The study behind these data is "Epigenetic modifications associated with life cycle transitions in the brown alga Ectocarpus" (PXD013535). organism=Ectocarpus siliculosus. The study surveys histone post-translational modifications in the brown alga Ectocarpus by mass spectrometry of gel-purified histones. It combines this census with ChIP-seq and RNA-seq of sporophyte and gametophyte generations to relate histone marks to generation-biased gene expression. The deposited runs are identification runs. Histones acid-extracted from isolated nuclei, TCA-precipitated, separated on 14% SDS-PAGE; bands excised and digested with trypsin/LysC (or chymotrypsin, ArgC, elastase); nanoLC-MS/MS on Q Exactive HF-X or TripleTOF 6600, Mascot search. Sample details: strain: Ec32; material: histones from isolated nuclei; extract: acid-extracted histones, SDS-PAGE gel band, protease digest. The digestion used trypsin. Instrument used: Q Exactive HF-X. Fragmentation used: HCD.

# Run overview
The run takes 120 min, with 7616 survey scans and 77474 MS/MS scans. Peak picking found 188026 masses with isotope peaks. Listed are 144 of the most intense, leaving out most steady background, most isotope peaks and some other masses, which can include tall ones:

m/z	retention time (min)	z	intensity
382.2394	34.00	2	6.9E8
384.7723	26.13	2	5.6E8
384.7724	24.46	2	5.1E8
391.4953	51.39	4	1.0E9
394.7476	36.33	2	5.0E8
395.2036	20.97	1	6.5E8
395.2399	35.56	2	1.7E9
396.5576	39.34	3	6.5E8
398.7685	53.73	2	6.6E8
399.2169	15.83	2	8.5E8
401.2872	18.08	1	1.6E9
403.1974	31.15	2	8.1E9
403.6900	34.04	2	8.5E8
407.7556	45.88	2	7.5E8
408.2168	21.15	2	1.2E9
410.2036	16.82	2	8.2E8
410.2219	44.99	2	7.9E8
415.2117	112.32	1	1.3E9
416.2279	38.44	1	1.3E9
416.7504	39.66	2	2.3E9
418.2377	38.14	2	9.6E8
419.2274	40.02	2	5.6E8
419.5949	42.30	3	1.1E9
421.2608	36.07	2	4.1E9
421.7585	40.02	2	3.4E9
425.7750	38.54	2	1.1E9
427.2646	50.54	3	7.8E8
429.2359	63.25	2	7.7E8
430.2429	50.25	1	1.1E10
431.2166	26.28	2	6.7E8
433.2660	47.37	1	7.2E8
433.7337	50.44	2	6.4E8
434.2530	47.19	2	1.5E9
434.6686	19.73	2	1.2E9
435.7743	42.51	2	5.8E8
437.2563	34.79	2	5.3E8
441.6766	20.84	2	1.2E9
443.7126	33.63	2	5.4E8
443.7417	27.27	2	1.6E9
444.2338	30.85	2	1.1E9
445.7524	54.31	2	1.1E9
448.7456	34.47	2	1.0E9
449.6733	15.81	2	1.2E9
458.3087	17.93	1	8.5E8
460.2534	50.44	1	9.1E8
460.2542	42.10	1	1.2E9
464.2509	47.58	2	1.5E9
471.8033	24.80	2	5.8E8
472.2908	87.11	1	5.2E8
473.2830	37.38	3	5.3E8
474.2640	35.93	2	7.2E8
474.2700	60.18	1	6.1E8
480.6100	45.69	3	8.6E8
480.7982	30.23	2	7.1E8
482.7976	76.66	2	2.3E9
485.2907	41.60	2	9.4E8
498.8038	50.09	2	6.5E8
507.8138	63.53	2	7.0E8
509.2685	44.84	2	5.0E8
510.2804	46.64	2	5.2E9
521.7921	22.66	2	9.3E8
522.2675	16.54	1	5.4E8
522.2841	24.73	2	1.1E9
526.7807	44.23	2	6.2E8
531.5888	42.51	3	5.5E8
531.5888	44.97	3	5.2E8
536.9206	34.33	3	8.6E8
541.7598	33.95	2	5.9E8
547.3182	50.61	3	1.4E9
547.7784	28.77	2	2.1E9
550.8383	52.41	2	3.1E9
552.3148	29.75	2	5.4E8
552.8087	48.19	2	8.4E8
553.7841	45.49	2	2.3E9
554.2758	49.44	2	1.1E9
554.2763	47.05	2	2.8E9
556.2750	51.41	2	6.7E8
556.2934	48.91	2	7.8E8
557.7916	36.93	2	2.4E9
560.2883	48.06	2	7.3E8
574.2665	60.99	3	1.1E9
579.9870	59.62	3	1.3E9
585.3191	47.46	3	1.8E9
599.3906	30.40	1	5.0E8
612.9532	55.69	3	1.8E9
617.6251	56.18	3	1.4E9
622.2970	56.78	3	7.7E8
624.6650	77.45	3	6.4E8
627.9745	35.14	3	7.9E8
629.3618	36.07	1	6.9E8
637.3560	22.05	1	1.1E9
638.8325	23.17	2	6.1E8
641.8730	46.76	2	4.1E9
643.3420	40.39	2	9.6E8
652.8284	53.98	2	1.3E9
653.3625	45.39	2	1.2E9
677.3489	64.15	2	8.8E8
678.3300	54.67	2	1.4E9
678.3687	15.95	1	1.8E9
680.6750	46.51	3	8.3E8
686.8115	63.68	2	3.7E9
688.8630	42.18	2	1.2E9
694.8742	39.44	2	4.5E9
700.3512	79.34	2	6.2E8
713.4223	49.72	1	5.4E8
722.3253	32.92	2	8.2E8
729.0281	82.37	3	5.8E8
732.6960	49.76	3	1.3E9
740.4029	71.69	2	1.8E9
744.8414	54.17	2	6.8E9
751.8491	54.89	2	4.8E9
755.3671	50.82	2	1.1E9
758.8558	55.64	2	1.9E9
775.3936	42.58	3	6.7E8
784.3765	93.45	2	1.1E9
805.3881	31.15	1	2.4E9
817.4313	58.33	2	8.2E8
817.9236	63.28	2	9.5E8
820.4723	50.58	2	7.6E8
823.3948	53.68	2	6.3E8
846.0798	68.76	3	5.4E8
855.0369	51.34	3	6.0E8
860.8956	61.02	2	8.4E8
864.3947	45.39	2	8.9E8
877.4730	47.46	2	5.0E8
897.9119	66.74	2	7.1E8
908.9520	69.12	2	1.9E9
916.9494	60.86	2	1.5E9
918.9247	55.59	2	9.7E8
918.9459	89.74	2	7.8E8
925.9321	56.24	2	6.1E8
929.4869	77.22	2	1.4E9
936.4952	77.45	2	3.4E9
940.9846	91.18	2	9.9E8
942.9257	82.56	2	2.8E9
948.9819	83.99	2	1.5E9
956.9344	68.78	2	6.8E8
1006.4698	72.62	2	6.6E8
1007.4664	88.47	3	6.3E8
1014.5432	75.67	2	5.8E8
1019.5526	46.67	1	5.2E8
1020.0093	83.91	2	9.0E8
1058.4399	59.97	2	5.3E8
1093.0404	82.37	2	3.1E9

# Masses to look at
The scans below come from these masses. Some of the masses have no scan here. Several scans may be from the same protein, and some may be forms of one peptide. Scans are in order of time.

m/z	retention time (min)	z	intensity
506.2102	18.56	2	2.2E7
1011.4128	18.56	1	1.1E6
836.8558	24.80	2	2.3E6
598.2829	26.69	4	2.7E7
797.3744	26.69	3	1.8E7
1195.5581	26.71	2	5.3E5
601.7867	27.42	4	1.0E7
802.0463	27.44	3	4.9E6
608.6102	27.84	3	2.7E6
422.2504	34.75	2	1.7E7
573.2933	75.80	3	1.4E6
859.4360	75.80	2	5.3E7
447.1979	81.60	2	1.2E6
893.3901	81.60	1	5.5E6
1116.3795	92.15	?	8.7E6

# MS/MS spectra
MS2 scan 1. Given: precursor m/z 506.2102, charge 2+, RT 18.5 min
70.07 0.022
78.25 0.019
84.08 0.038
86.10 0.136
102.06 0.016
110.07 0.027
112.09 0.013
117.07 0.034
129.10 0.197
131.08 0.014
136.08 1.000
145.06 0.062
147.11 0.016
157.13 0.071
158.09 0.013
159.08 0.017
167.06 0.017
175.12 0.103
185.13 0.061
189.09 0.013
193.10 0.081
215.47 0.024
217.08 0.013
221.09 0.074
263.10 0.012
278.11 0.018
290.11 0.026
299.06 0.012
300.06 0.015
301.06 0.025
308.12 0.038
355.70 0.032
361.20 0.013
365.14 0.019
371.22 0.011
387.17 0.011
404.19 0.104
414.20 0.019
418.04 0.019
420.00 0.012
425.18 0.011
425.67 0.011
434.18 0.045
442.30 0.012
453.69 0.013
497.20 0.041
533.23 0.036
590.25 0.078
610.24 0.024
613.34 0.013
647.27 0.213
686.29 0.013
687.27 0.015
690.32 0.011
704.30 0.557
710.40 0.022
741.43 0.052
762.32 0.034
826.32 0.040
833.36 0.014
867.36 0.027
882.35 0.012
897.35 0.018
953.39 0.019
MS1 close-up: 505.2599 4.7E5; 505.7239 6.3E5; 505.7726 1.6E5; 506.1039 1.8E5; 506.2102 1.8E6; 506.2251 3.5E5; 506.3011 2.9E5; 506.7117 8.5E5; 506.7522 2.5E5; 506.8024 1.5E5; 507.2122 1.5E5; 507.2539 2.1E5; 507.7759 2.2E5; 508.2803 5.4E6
Shortlist: {"SGYGGGEGGDR": "high"}
Fragment assignments: 175.12 [y1], 404.19 [y4], 533.23 [y5], 590.25 [y6], 647.27 [y7], 704.30 [y8], 867.36 [y9], 434.18 [y9^2], 145.06 [b2], 308.12 [b3], 365.14 [b4], 158.09 [y1-NH3], 387.17 [y4-NH3], 686.29 [y8-H2O], 687.27 [y8-NH3], 425.18 [y9-H2O^2], 425.67 [y9-NH3^2], 453.69 [y10-H2O^2], 290.11 [b3-H2O], 117.07 [a2], 497.20 [precursor-H2O^2], 193.10 [GY-CO internal], 221.09 [GY internal], 278.11 [GYG internal], 102.06 [immonium E], 112.09 [immonium R-NH3], 136.08 [immonium Y]

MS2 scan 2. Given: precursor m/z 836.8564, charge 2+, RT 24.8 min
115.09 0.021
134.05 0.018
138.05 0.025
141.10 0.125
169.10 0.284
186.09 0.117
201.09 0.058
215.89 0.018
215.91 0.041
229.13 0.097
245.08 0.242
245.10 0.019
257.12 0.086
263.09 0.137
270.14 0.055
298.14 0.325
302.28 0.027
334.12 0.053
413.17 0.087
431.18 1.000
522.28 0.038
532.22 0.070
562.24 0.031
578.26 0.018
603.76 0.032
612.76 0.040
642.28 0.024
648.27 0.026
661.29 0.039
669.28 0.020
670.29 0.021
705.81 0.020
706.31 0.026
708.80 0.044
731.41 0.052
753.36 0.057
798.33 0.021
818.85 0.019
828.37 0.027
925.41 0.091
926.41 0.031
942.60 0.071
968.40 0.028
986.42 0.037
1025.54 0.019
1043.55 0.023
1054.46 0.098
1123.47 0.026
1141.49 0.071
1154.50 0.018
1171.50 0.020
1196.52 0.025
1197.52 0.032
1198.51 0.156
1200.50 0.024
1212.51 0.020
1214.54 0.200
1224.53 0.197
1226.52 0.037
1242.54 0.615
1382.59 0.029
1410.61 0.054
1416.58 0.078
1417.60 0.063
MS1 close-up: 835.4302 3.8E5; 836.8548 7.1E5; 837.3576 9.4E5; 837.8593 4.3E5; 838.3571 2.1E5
Shortlist: {"AGGAPGRGEGDESTPAED": "high"}
Fragment assignments: 134.05 [y1], 263.09 [y2], 334.12 [y3], 431.18 [y4], 532.22 [y5], 1416.58 [y14], 708.80 [y14^2], 186.09 [b3], 257.12 [b4], 753.36 [b9], 925.41 [b11], 1054.46 [b12], 1141.49 [b13], 1242.54 [b14], 670.29 [b15^2], 1410.61 [b16], 705.81 [b16^2], 245.08 [y2-H2O], 413.17 [y4-H2O], 1123.47 [b13-H2O], 562.24 [b13-H2O^2], 1224.53 [b14-H2O], 612.76 [b14-H2O^2], 661.29 [b15-H2O^2], 229.13 [a4], 1214.54 [a14], 141.10 [AP-CO internal], 169.10 [AP internal], 201.09 [AE internal], 270.14 [TPA internal], 298.14 [PAE internal], 706.31 [b16^2 13C]

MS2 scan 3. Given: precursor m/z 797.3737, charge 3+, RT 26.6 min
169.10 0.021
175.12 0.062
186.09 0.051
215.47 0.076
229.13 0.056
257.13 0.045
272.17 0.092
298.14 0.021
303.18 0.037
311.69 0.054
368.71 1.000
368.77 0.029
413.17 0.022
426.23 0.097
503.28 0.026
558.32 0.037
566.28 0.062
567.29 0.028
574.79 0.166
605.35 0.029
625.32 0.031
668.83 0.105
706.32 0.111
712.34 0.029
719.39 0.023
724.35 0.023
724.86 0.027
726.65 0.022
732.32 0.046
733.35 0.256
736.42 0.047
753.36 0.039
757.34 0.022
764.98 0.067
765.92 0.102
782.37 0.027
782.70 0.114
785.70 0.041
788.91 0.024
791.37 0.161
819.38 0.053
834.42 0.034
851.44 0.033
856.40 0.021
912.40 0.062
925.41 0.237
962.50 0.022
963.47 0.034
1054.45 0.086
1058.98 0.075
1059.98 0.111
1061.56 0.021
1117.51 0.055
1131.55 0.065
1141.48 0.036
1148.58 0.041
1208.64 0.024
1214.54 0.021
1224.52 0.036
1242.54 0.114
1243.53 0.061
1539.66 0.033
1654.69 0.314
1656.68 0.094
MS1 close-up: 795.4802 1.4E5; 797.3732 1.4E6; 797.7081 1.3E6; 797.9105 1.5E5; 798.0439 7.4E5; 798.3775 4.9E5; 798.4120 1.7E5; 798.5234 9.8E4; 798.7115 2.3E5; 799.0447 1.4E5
Relative to scan 2, the neutral mass is about 717.40 Da heavier. Shared peaks include scan 2's b3, b4, b9, b11, b12, b13 and b14. Shifted by that mass: scan 2's y1 to 851.44 (y8 here), y4 to 1148.58 (y11 here).
Shortlist: {"AGGAPGRGEGDESTPAEDGGPPRPR": "high"}
Fragment assignments: 175.12 [y1], 272.17 [y2], 311.69 [y5^2], 736.42 [y7], 368.71 [y7^2], 851.44 [y8], 426.23 [y8^2], 1148.58 [y11], 574.79 [y11^2], 625.32 [y12^2], 668.83 [y13^2], 733.35 [y14^2], 819.38 [y16^2], 912.40 [y18^2], 186.09 [b3], 257.13 [b4], 567.29 [b7], 753.36 [b9], 925.41 [b11], 1054.45 [b12], 1141.48 [b13], 1242.54 [b14], 1539.66 [b17], 1654.69 [b18], 1059.98 [b23^2], 605.35 [y5-NH3], 303.18 [y5-NH3^2], 719.39 [y7-NH3], 834.42 [y8-NH3], 963.47 [y9-NH3], 566.28 [y11-NH3^2], 724.35 [y14-H2O^2], 1058.98 [y21-NH3^2], 1224.52 [b14-H2O], 229.13 [a4], 1214.54 [a14], 791.37 [precursor-H2O^3], 169.10 [AP internal], 298.14 [PAE internal], 413.17 [PAED internal], 724.86 [y14-H2O^2 13C]

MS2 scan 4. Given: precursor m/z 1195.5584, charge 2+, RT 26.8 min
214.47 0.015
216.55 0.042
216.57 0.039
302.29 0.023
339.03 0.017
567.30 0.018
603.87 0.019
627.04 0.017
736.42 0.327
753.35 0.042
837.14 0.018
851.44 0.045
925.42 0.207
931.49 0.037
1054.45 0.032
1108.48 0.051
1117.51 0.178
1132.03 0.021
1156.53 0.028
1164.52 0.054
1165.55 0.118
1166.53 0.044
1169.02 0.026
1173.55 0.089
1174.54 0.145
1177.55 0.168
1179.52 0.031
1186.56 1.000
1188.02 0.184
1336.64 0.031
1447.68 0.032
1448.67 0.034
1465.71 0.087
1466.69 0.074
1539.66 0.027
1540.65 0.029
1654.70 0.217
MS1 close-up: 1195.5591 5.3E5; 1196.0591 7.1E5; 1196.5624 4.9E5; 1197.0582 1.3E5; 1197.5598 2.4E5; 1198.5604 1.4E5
Same neutral mass as scan 3, at another charge and at about the same time. Recurring here: scan 3's b7, b9, b11, b12, b17, b18, y7 and y8.
Shortlist: {"AGGAPGRGEGDESTPAEDGGPPRPR": "fairly high"}
Fragment assignments: 736.42 [y7], 851.44 [y8], 1336.64 [y13], 1465.71 [y14], 567.30 [b7], 753.35 [b9], 925.42 [b11], 1054.45 [b12], 1539.66 [b17], 1654.70 [b18], 1108.48 [b24^2], 1447.68 [y14-H2O], 1448.67 [y14-NH3], 1186.56 [precursor-H2O^2], 1540.65 [b17 13C]

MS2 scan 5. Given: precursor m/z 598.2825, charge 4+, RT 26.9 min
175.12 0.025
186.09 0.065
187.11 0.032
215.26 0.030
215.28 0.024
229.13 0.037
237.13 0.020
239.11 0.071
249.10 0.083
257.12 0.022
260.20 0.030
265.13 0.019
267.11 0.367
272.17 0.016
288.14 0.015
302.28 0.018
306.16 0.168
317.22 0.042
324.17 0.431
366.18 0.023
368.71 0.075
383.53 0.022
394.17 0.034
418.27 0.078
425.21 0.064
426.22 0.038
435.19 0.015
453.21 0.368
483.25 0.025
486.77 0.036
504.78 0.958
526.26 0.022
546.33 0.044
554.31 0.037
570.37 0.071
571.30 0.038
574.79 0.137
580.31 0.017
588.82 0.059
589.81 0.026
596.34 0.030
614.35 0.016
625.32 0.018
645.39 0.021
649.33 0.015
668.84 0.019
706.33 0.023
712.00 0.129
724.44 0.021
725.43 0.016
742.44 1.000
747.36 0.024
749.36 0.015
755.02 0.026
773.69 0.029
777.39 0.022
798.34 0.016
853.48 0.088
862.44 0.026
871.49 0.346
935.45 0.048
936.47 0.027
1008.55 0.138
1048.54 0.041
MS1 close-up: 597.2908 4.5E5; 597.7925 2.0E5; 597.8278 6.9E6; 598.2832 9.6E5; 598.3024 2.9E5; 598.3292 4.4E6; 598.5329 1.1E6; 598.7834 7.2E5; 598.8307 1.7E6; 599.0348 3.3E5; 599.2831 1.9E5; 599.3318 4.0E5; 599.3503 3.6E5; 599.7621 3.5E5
The same neutral mass as scan 3, in a different charge state and at about the same time. Recurring here: that scan's b4, y1, y2, y7^2, y8^2, y11^2, y12^2 and y13^2.
Shortlist: {"AGGAPGRGEGDESTPAEDGGPPRPR": "fairly high"}
Fragment assignments: 175.12 [y1], 272.17 [y2], 368.71 [y7^2], 426.22 [y8^2], 526.26 [y10^2], 574.79 [y11^2], 383.53 [y11^3], 625.32 [y12^2], 668.84 [y13^2], 712.00 [y21^3], 773.69 [y24^3], 186.09 [b3], 257.12 [b4], 239.11 [b4-H2O], 229.13 [a4]

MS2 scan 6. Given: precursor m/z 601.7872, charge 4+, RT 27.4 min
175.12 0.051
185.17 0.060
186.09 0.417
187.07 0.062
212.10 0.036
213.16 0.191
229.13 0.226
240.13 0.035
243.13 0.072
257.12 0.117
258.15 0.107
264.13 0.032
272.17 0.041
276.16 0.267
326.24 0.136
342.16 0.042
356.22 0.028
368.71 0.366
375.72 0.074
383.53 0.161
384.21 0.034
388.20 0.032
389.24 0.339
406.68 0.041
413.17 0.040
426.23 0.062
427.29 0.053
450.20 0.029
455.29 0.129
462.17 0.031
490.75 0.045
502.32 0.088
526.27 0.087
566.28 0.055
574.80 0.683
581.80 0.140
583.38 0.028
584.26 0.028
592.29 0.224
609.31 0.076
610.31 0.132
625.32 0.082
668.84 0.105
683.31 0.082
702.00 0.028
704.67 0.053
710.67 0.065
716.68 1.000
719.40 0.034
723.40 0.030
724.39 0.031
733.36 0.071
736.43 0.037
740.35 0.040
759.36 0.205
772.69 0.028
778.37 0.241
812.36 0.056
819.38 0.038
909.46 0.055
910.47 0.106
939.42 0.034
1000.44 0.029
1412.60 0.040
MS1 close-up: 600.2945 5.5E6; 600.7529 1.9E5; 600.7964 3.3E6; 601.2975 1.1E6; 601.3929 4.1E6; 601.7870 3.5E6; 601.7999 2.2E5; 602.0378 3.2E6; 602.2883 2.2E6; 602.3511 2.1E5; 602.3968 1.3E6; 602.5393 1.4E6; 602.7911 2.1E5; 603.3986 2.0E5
Shortlist: {"AGGAPGR(me)GEGDESTPAEDGGPPRPR": "low", "AGGAPGRGE(me)GDESTPAEDGGPPRPR": "very low", "AGGAPGRGEGD(me)ESTPAEDGGPPRPR": "very low"}
The peaks do not settle the modification site.
Fragment assignments, taking the likeliest candidate: 175.12 [y1], 272.17 [y2], 736.43 [y7], 368.71 [y7^2], 426.23 [y8^2], 490.75 [y9^2], 526.27 [y10^2], 574.80 [y11^2], 383.53 [y11^3], 625.32 [y12^2], 668.84 [y13^2], 733.36 [y14^2], 819.38 [y16^2], 716.68 [y21^3], 740.35 [y22^3], 759.36 [y23^3], 778.37 [y24^3], 186.09 [b3], 257.12 [b4], 719.40 [y7-NH3], 566.28 [y11-NH3^2], 229.13 [a4], 187.07 [GE internal], 212.10 [GGP internal], 413.17 [PAED internal]

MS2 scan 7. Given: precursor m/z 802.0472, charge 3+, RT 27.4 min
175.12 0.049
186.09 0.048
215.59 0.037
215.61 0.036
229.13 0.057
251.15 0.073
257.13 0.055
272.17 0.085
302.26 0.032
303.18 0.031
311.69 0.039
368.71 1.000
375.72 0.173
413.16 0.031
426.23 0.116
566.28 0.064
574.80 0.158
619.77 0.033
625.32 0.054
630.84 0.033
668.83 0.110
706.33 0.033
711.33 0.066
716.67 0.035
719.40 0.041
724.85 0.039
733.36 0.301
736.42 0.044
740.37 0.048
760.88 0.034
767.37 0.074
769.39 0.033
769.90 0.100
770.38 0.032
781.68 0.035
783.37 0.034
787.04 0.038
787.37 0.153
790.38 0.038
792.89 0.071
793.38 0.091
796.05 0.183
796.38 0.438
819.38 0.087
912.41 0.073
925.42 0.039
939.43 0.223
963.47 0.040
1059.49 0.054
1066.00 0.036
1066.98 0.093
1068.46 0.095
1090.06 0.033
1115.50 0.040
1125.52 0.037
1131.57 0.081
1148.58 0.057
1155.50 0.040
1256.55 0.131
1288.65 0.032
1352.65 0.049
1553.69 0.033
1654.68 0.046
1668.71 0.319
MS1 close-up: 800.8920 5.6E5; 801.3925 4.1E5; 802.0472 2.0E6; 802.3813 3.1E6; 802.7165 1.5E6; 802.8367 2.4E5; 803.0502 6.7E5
Compared with scan 4, the neutral mass is about 14.02 Da heavier. Recurring here: that scan's y7. Shifted by that mass: scan 4's b9 to 767.37, b11 to 939.43, b12 to 1068.46, b17 to 1553.69, b18 to 1668.71.
Shortlist: {"AGGAPGR(me)GEGDESTPAEDGGPPRPR": "medium"}
Fragment assignments: 175.12 [y1], 272.17 [y2], 311.69 [y5^2], 736.42 [y7], 368.71 [y7^2], 426.23 [y8^2], 1148.58 [y11], 574.80 [y11^2], 625.32 [y12^2], 668.83 [y13^2], 733.36 [y14^2], 819.38 [y16^2], 912.41 [y18^2], 186.09 [b3], 257.13 [b4], 767.37 [b9], 939.43 [b11], 1068.46 [b12], 1155.50 [b13], 1256.55 [b14], 1553.69 [b17], 1668.71 [b18], 1066.98 [b23^2], 1115.50 [b24^2], 303.18 [y5-NH3^2], 719.40 [y7-NH3], 963.47 [y9-NH3], 1131.57 [y11-NH3], 566.28 [y11-NH3^2], 724.85 [y14-NH3^2], 1066.00 [y21-NH3^2], 619.77 [b14-H2O^2], 229.13 [a4], 796.05 [precursor-H2O^3], 796.38 [precursor-NH3^3]

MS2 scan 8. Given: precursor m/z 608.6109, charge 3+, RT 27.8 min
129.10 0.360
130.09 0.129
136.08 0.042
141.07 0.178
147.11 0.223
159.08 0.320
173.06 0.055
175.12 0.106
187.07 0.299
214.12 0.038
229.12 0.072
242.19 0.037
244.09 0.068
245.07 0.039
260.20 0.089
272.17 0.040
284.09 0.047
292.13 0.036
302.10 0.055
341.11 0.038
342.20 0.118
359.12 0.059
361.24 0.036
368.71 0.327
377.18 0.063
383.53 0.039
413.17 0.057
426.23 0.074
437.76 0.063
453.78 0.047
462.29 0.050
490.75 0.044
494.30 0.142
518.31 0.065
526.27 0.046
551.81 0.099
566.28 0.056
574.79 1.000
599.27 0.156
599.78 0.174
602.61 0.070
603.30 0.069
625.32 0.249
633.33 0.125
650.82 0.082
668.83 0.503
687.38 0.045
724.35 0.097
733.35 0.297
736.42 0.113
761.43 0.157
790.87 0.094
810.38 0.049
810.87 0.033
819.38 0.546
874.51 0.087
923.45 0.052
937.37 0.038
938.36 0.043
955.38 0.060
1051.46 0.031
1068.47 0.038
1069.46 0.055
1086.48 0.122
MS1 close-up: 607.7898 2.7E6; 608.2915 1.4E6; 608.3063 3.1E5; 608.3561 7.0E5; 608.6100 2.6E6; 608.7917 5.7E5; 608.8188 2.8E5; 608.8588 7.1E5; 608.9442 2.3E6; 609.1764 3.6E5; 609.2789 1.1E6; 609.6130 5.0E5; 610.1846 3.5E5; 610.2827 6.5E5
Relative to scan 3, the neutral mass is about 566.29 Da lighter. Recurring here: scan 3's y7, y7^2, y8^2, y11^2, y12^2, y13^2, y14^2 and y16^2. Moved by the same mass: that scan's b9 to 187.07 (b2 here), b11 to 359.12 (b4 here).
Shortlist: {"GEGDESTPAEDGGPPRPR": "high"}
Fragment assignments: 175.12 [y1], 272.17 [y2], 736.42 [y7], 368.71 [y7^2], 426.23 [y8^2], 490.75 [y9^2], 526.27 [y10^2], 574.79 [y11^2], 625.32 [y12^2], 668.83 [y13^2], 733.35 [y14^2], 790.87 [y15^2], 819.38 [y16^2], 187.07 [b2], 244.09 [b3], 359.12 [b4], 566.28 [y11-NH3^2], 724.35 [y14-H2O^2], 810.38 [y16-H2O^2], 810.87 [y16-NH3^2], 341.11 [b4-H2O], 159.08 [a2], 602.61 [precursor-H2O^3], 173.06 [GD internal], 245.07 [DE internal], 284.09 [EGD-H2O internal], 302.10 [EGD internal], 413.17 [PAED internal]
Likely also present: IDILKDSQKR, 2+, precursor 608.36. Ions: 229.12 [b2], 342.20 [b3], 518.31 [y4], 633.33 [y5], 761.43 [y6], 874.51 [y7]

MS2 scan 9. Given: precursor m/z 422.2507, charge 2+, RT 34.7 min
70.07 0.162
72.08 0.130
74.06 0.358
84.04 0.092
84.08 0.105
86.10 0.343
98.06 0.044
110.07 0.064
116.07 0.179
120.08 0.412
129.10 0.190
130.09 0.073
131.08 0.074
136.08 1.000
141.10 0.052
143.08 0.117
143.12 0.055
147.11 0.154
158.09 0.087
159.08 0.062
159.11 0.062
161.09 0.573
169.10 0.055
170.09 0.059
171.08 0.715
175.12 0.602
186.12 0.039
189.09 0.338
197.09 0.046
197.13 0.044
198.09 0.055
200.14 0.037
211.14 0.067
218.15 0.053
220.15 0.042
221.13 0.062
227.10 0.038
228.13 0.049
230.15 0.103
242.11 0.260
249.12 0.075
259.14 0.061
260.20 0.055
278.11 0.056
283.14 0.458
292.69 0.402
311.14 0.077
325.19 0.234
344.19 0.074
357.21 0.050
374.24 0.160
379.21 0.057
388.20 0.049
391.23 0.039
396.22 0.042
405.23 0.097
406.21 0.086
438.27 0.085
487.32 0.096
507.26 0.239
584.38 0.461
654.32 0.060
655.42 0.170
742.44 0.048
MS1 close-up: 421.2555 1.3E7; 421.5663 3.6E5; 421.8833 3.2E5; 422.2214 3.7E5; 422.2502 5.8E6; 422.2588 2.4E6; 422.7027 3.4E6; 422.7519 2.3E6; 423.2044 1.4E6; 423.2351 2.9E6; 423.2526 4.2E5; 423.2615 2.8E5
Shortlist: {"TSAPLNLK": "high"}
Fragment assignments: 147.11 [y1], 260.20 [y2], 374.24 [y3], 487.32 [y4], 584.38 [y5], 292.69 [y5^2], 655.42 [y6], 742.44 [y7], 189.09 [b2], 129.10 [y1-H2O], 130.09 [y1-NH3], 357.21 [y3-NH3], 171.08 [b2-H2O], 242.11 [b3-H2O], 74.06 [a1], 161.09 [a2], 131.08 [SA-CO internal], 141.10 [AP-CO internal], 159.08 [SA internal], 169.10 [AP internal], 200.14 [LN-CO internal], 211.14 [PL internal], 228.13 [LN internal], 325.19 [PLN internal], 396.22 [APLN internal], 438.27 [PLNL internal], 70.07 [immonium P], 84.08 [immonium K-NH3], 86.10 [immonium L/I]

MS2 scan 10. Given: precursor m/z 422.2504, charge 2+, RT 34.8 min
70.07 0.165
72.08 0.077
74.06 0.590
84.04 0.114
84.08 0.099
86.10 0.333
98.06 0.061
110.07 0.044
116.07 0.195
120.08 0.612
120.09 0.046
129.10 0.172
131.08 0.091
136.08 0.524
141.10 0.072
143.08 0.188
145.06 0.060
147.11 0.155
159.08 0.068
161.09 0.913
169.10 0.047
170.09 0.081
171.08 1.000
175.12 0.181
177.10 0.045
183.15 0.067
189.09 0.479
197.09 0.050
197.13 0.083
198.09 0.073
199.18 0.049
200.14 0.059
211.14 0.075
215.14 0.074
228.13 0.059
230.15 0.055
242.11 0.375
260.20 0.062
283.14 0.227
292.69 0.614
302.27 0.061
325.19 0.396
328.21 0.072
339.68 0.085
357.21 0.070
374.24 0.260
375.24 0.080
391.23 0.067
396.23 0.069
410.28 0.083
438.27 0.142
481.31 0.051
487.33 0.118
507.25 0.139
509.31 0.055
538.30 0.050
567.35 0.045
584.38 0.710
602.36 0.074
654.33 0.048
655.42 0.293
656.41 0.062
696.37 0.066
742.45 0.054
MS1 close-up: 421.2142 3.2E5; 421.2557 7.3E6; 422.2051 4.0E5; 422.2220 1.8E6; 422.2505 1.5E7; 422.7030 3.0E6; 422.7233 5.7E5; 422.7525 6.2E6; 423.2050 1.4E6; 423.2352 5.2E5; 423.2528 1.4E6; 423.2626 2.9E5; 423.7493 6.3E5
The same precursor as scan 9 and at about the same time. Recurring here: scan 9's y1, y2, y3, y4, y5, y5^2, y6 and y7.
Shortlist: {"TSAPLNLK": "high"}
Fragment assignments: 147.11 [y1], 260.20 [y2], 374.24 [y3], 487.33 [y4], 584.38 [y5], 292.69 [y5^2], 655.42 [y6], 328.21 [y6^2], 742.45 [y7], 189.09 [b2], 129.10 [y1-H2O], 357.21 [y3-NH3], 567.35 [y5-NH3], 171.08 [b2-H2O], 242.11 [b3-H2O], 74.06 [a1], 161.09 [a2], 131.08 [SA-CO internal], 141.10 [AP-CO internal], 159.08 [SA internal], 169.10 [AP internal], 183.15 [PL-CO internal], 200.14 [LN-CO internal], 211.14 [PL internal], 228.13 [LN internal], 325.19 [PLN internal], 396.23 [APLN internal], 438.27 [PLNL internal], 70.07 [immonium P], 84.08 [immonium K-NH3], 86.10 [immonium L/I]

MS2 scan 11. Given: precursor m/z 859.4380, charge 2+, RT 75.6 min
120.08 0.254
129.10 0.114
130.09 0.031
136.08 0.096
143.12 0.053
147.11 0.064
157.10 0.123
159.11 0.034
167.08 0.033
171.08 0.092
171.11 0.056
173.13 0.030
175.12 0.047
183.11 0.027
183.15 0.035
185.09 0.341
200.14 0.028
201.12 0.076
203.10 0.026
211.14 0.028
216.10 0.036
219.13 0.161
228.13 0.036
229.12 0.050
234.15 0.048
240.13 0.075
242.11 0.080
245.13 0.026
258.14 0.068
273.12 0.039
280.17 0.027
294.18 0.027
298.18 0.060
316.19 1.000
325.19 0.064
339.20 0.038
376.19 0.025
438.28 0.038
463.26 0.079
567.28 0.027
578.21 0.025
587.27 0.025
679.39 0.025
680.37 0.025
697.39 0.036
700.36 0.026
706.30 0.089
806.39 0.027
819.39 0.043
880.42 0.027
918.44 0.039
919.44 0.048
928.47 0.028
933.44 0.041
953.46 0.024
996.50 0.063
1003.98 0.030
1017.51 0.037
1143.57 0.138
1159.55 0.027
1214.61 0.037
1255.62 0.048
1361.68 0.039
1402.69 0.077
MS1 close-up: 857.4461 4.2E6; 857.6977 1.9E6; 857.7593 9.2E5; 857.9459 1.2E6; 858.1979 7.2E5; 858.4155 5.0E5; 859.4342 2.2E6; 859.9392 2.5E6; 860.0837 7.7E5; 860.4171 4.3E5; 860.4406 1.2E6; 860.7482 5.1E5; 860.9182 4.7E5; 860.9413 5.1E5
Shortlist: {"TSAPLNLKDDEAFPSL": "fairly high"}
Fragment assignments: 219.13 [y2], 316.19 [y3], 463.26 [y4], 697.39 [b7], 1255.62 [b12], 1402.69 [b13], 201.12 [y2-H2O], 298.18 [y3-H2O], 171.08 [b2-H2O], 242.11 [b3-H2O], 567.28 [b6-NH3], 157.10 [PS-CO internal], 167.08 [PS-H2O internal], 183.15 [PL-CO internal], 185.09 [PS internal], 200.14 [LN-CO internal], 211.14 [PL internal], 228.13 [LN internal], 245.13 [FP internal], 325.19 [PLN internal], 120.08 [immonium F]

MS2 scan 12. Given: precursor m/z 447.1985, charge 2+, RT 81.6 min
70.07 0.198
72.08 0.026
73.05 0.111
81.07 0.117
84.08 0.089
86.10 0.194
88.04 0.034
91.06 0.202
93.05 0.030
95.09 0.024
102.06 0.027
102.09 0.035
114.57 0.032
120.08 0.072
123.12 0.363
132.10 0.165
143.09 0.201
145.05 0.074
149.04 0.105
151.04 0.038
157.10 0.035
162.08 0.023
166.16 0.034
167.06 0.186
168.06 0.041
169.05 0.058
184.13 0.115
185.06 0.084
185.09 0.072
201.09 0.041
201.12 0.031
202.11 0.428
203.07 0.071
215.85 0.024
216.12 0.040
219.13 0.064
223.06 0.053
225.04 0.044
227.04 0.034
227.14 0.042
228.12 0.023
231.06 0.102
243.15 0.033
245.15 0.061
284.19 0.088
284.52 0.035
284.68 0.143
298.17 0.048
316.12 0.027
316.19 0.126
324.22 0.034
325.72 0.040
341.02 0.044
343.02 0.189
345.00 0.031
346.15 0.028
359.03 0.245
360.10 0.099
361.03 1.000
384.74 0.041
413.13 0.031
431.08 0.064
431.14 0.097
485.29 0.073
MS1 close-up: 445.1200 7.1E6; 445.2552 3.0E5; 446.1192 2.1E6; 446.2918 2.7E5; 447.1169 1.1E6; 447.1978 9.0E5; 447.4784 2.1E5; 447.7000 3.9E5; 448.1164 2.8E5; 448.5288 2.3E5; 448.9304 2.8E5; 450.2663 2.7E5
Compared with scan 11, this peptide measures about 824.48 Da lighter. Shared peaks include scan 11's y2 and y3. Shifted by that mass: scan 11's b12 to 431.14 (b4 here).
Shortlist: {"DDEAFPSL": "high"}
Fragment assignments: 132.10 [y1], 219.13 [y2], 316.19 [y3], 231.06 [b2], 360.10 [b3], 431.14 [b4], 201.12 [y2-H2O], 298.17 [y3-H2O], 413.13 [b4-H2O], 88.04 [a1], 203.07 [a2], 70.07 [immonium P], 86.10 [immonium L/I], 102.06 [immonium E], 120.08 [immonium F]

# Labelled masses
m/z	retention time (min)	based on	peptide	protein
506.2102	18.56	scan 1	SGYGGGEGGDR	Hyaluronan/mRNA-binding protein domain-containing protein (D7FZM3)
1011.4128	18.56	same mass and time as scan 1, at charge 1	SGYGGGEGGDR	Hyaluronan/mRNA-binding protein domain-containing protein (D7FZM3)
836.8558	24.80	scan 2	AGGAPGRGEGDESTPAED	Hyaluronan/mRNA-binding protein domain-containing protein (D7FZM3)
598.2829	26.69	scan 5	AGGAPGRGEGDESTPAEDGGPPRPR	Hyaluronan/mRNA-binding protein domain-containing protein (D7FZM3)
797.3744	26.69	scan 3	AGGAPGRGEGDESTPAEDGGPPRPR	Hyaluronan/mRNA-binding protein domain-containing protein (D7FZM3)
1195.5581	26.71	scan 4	AGGAPGRGEGDESTPAEDGGPPRPR	Hyaluronan/mRNA-binding protein domain-containing protein (D7FZM3)
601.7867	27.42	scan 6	AGGAPGR(me)GEGDESTPAEDGGPPRPR (site uncertain)	Hyaluronan/mRNA-binding protein domain-containing protein (D7FZM3)
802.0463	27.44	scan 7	AGGAPGR(me)GEGDESTPAEDGGPPRPR (uncertain)	Hyaluronan/mRNA-binding protein domain-containing protein (D7FZM3), if the peptide is right
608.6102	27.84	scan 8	GEGDESTPAEDGGPPRPR	Hyaluronan/mRNA-binding protein domain-containing protein (D7FZM3)
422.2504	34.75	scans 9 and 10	TSAPLNLK	Hyaluronan/mRNA-binding protein domain-containing protein (D7FZM3)
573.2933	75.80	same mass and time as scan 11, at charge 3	TSAPLNLKDDEAFPSL	Hyaluronan/mRNA-binding protein domain-containing protein (D7FZM3)
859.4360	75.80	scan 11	TSAPLNLKDDEAFPSL	Hyaluronan/mRNA-binding protein domain-containing protein (D7FZM3)
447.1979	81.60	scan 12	DDEAFPSL	Hyaluronan/mRNA-binding protein domain-containing protein (D7FZM3)
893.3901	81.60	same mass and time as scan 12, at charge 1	DDEAFPSL	Hyaluronan/mRNA-binding protein domain-containing protein (D7FZM3)
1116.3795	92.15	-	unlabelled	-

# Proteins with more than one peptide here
- Scans 1, 2, 3, 4, 5, 6, 8, 9, 10, 11 and 12: 7 peptides of Hyaluronan/mRNA-binding protein domain-containing protein (Esi_0378_0023, D7FZM3). These scans cover residues 401-436 and 473-488 of its 488 residues. Scan 7 may belong here too.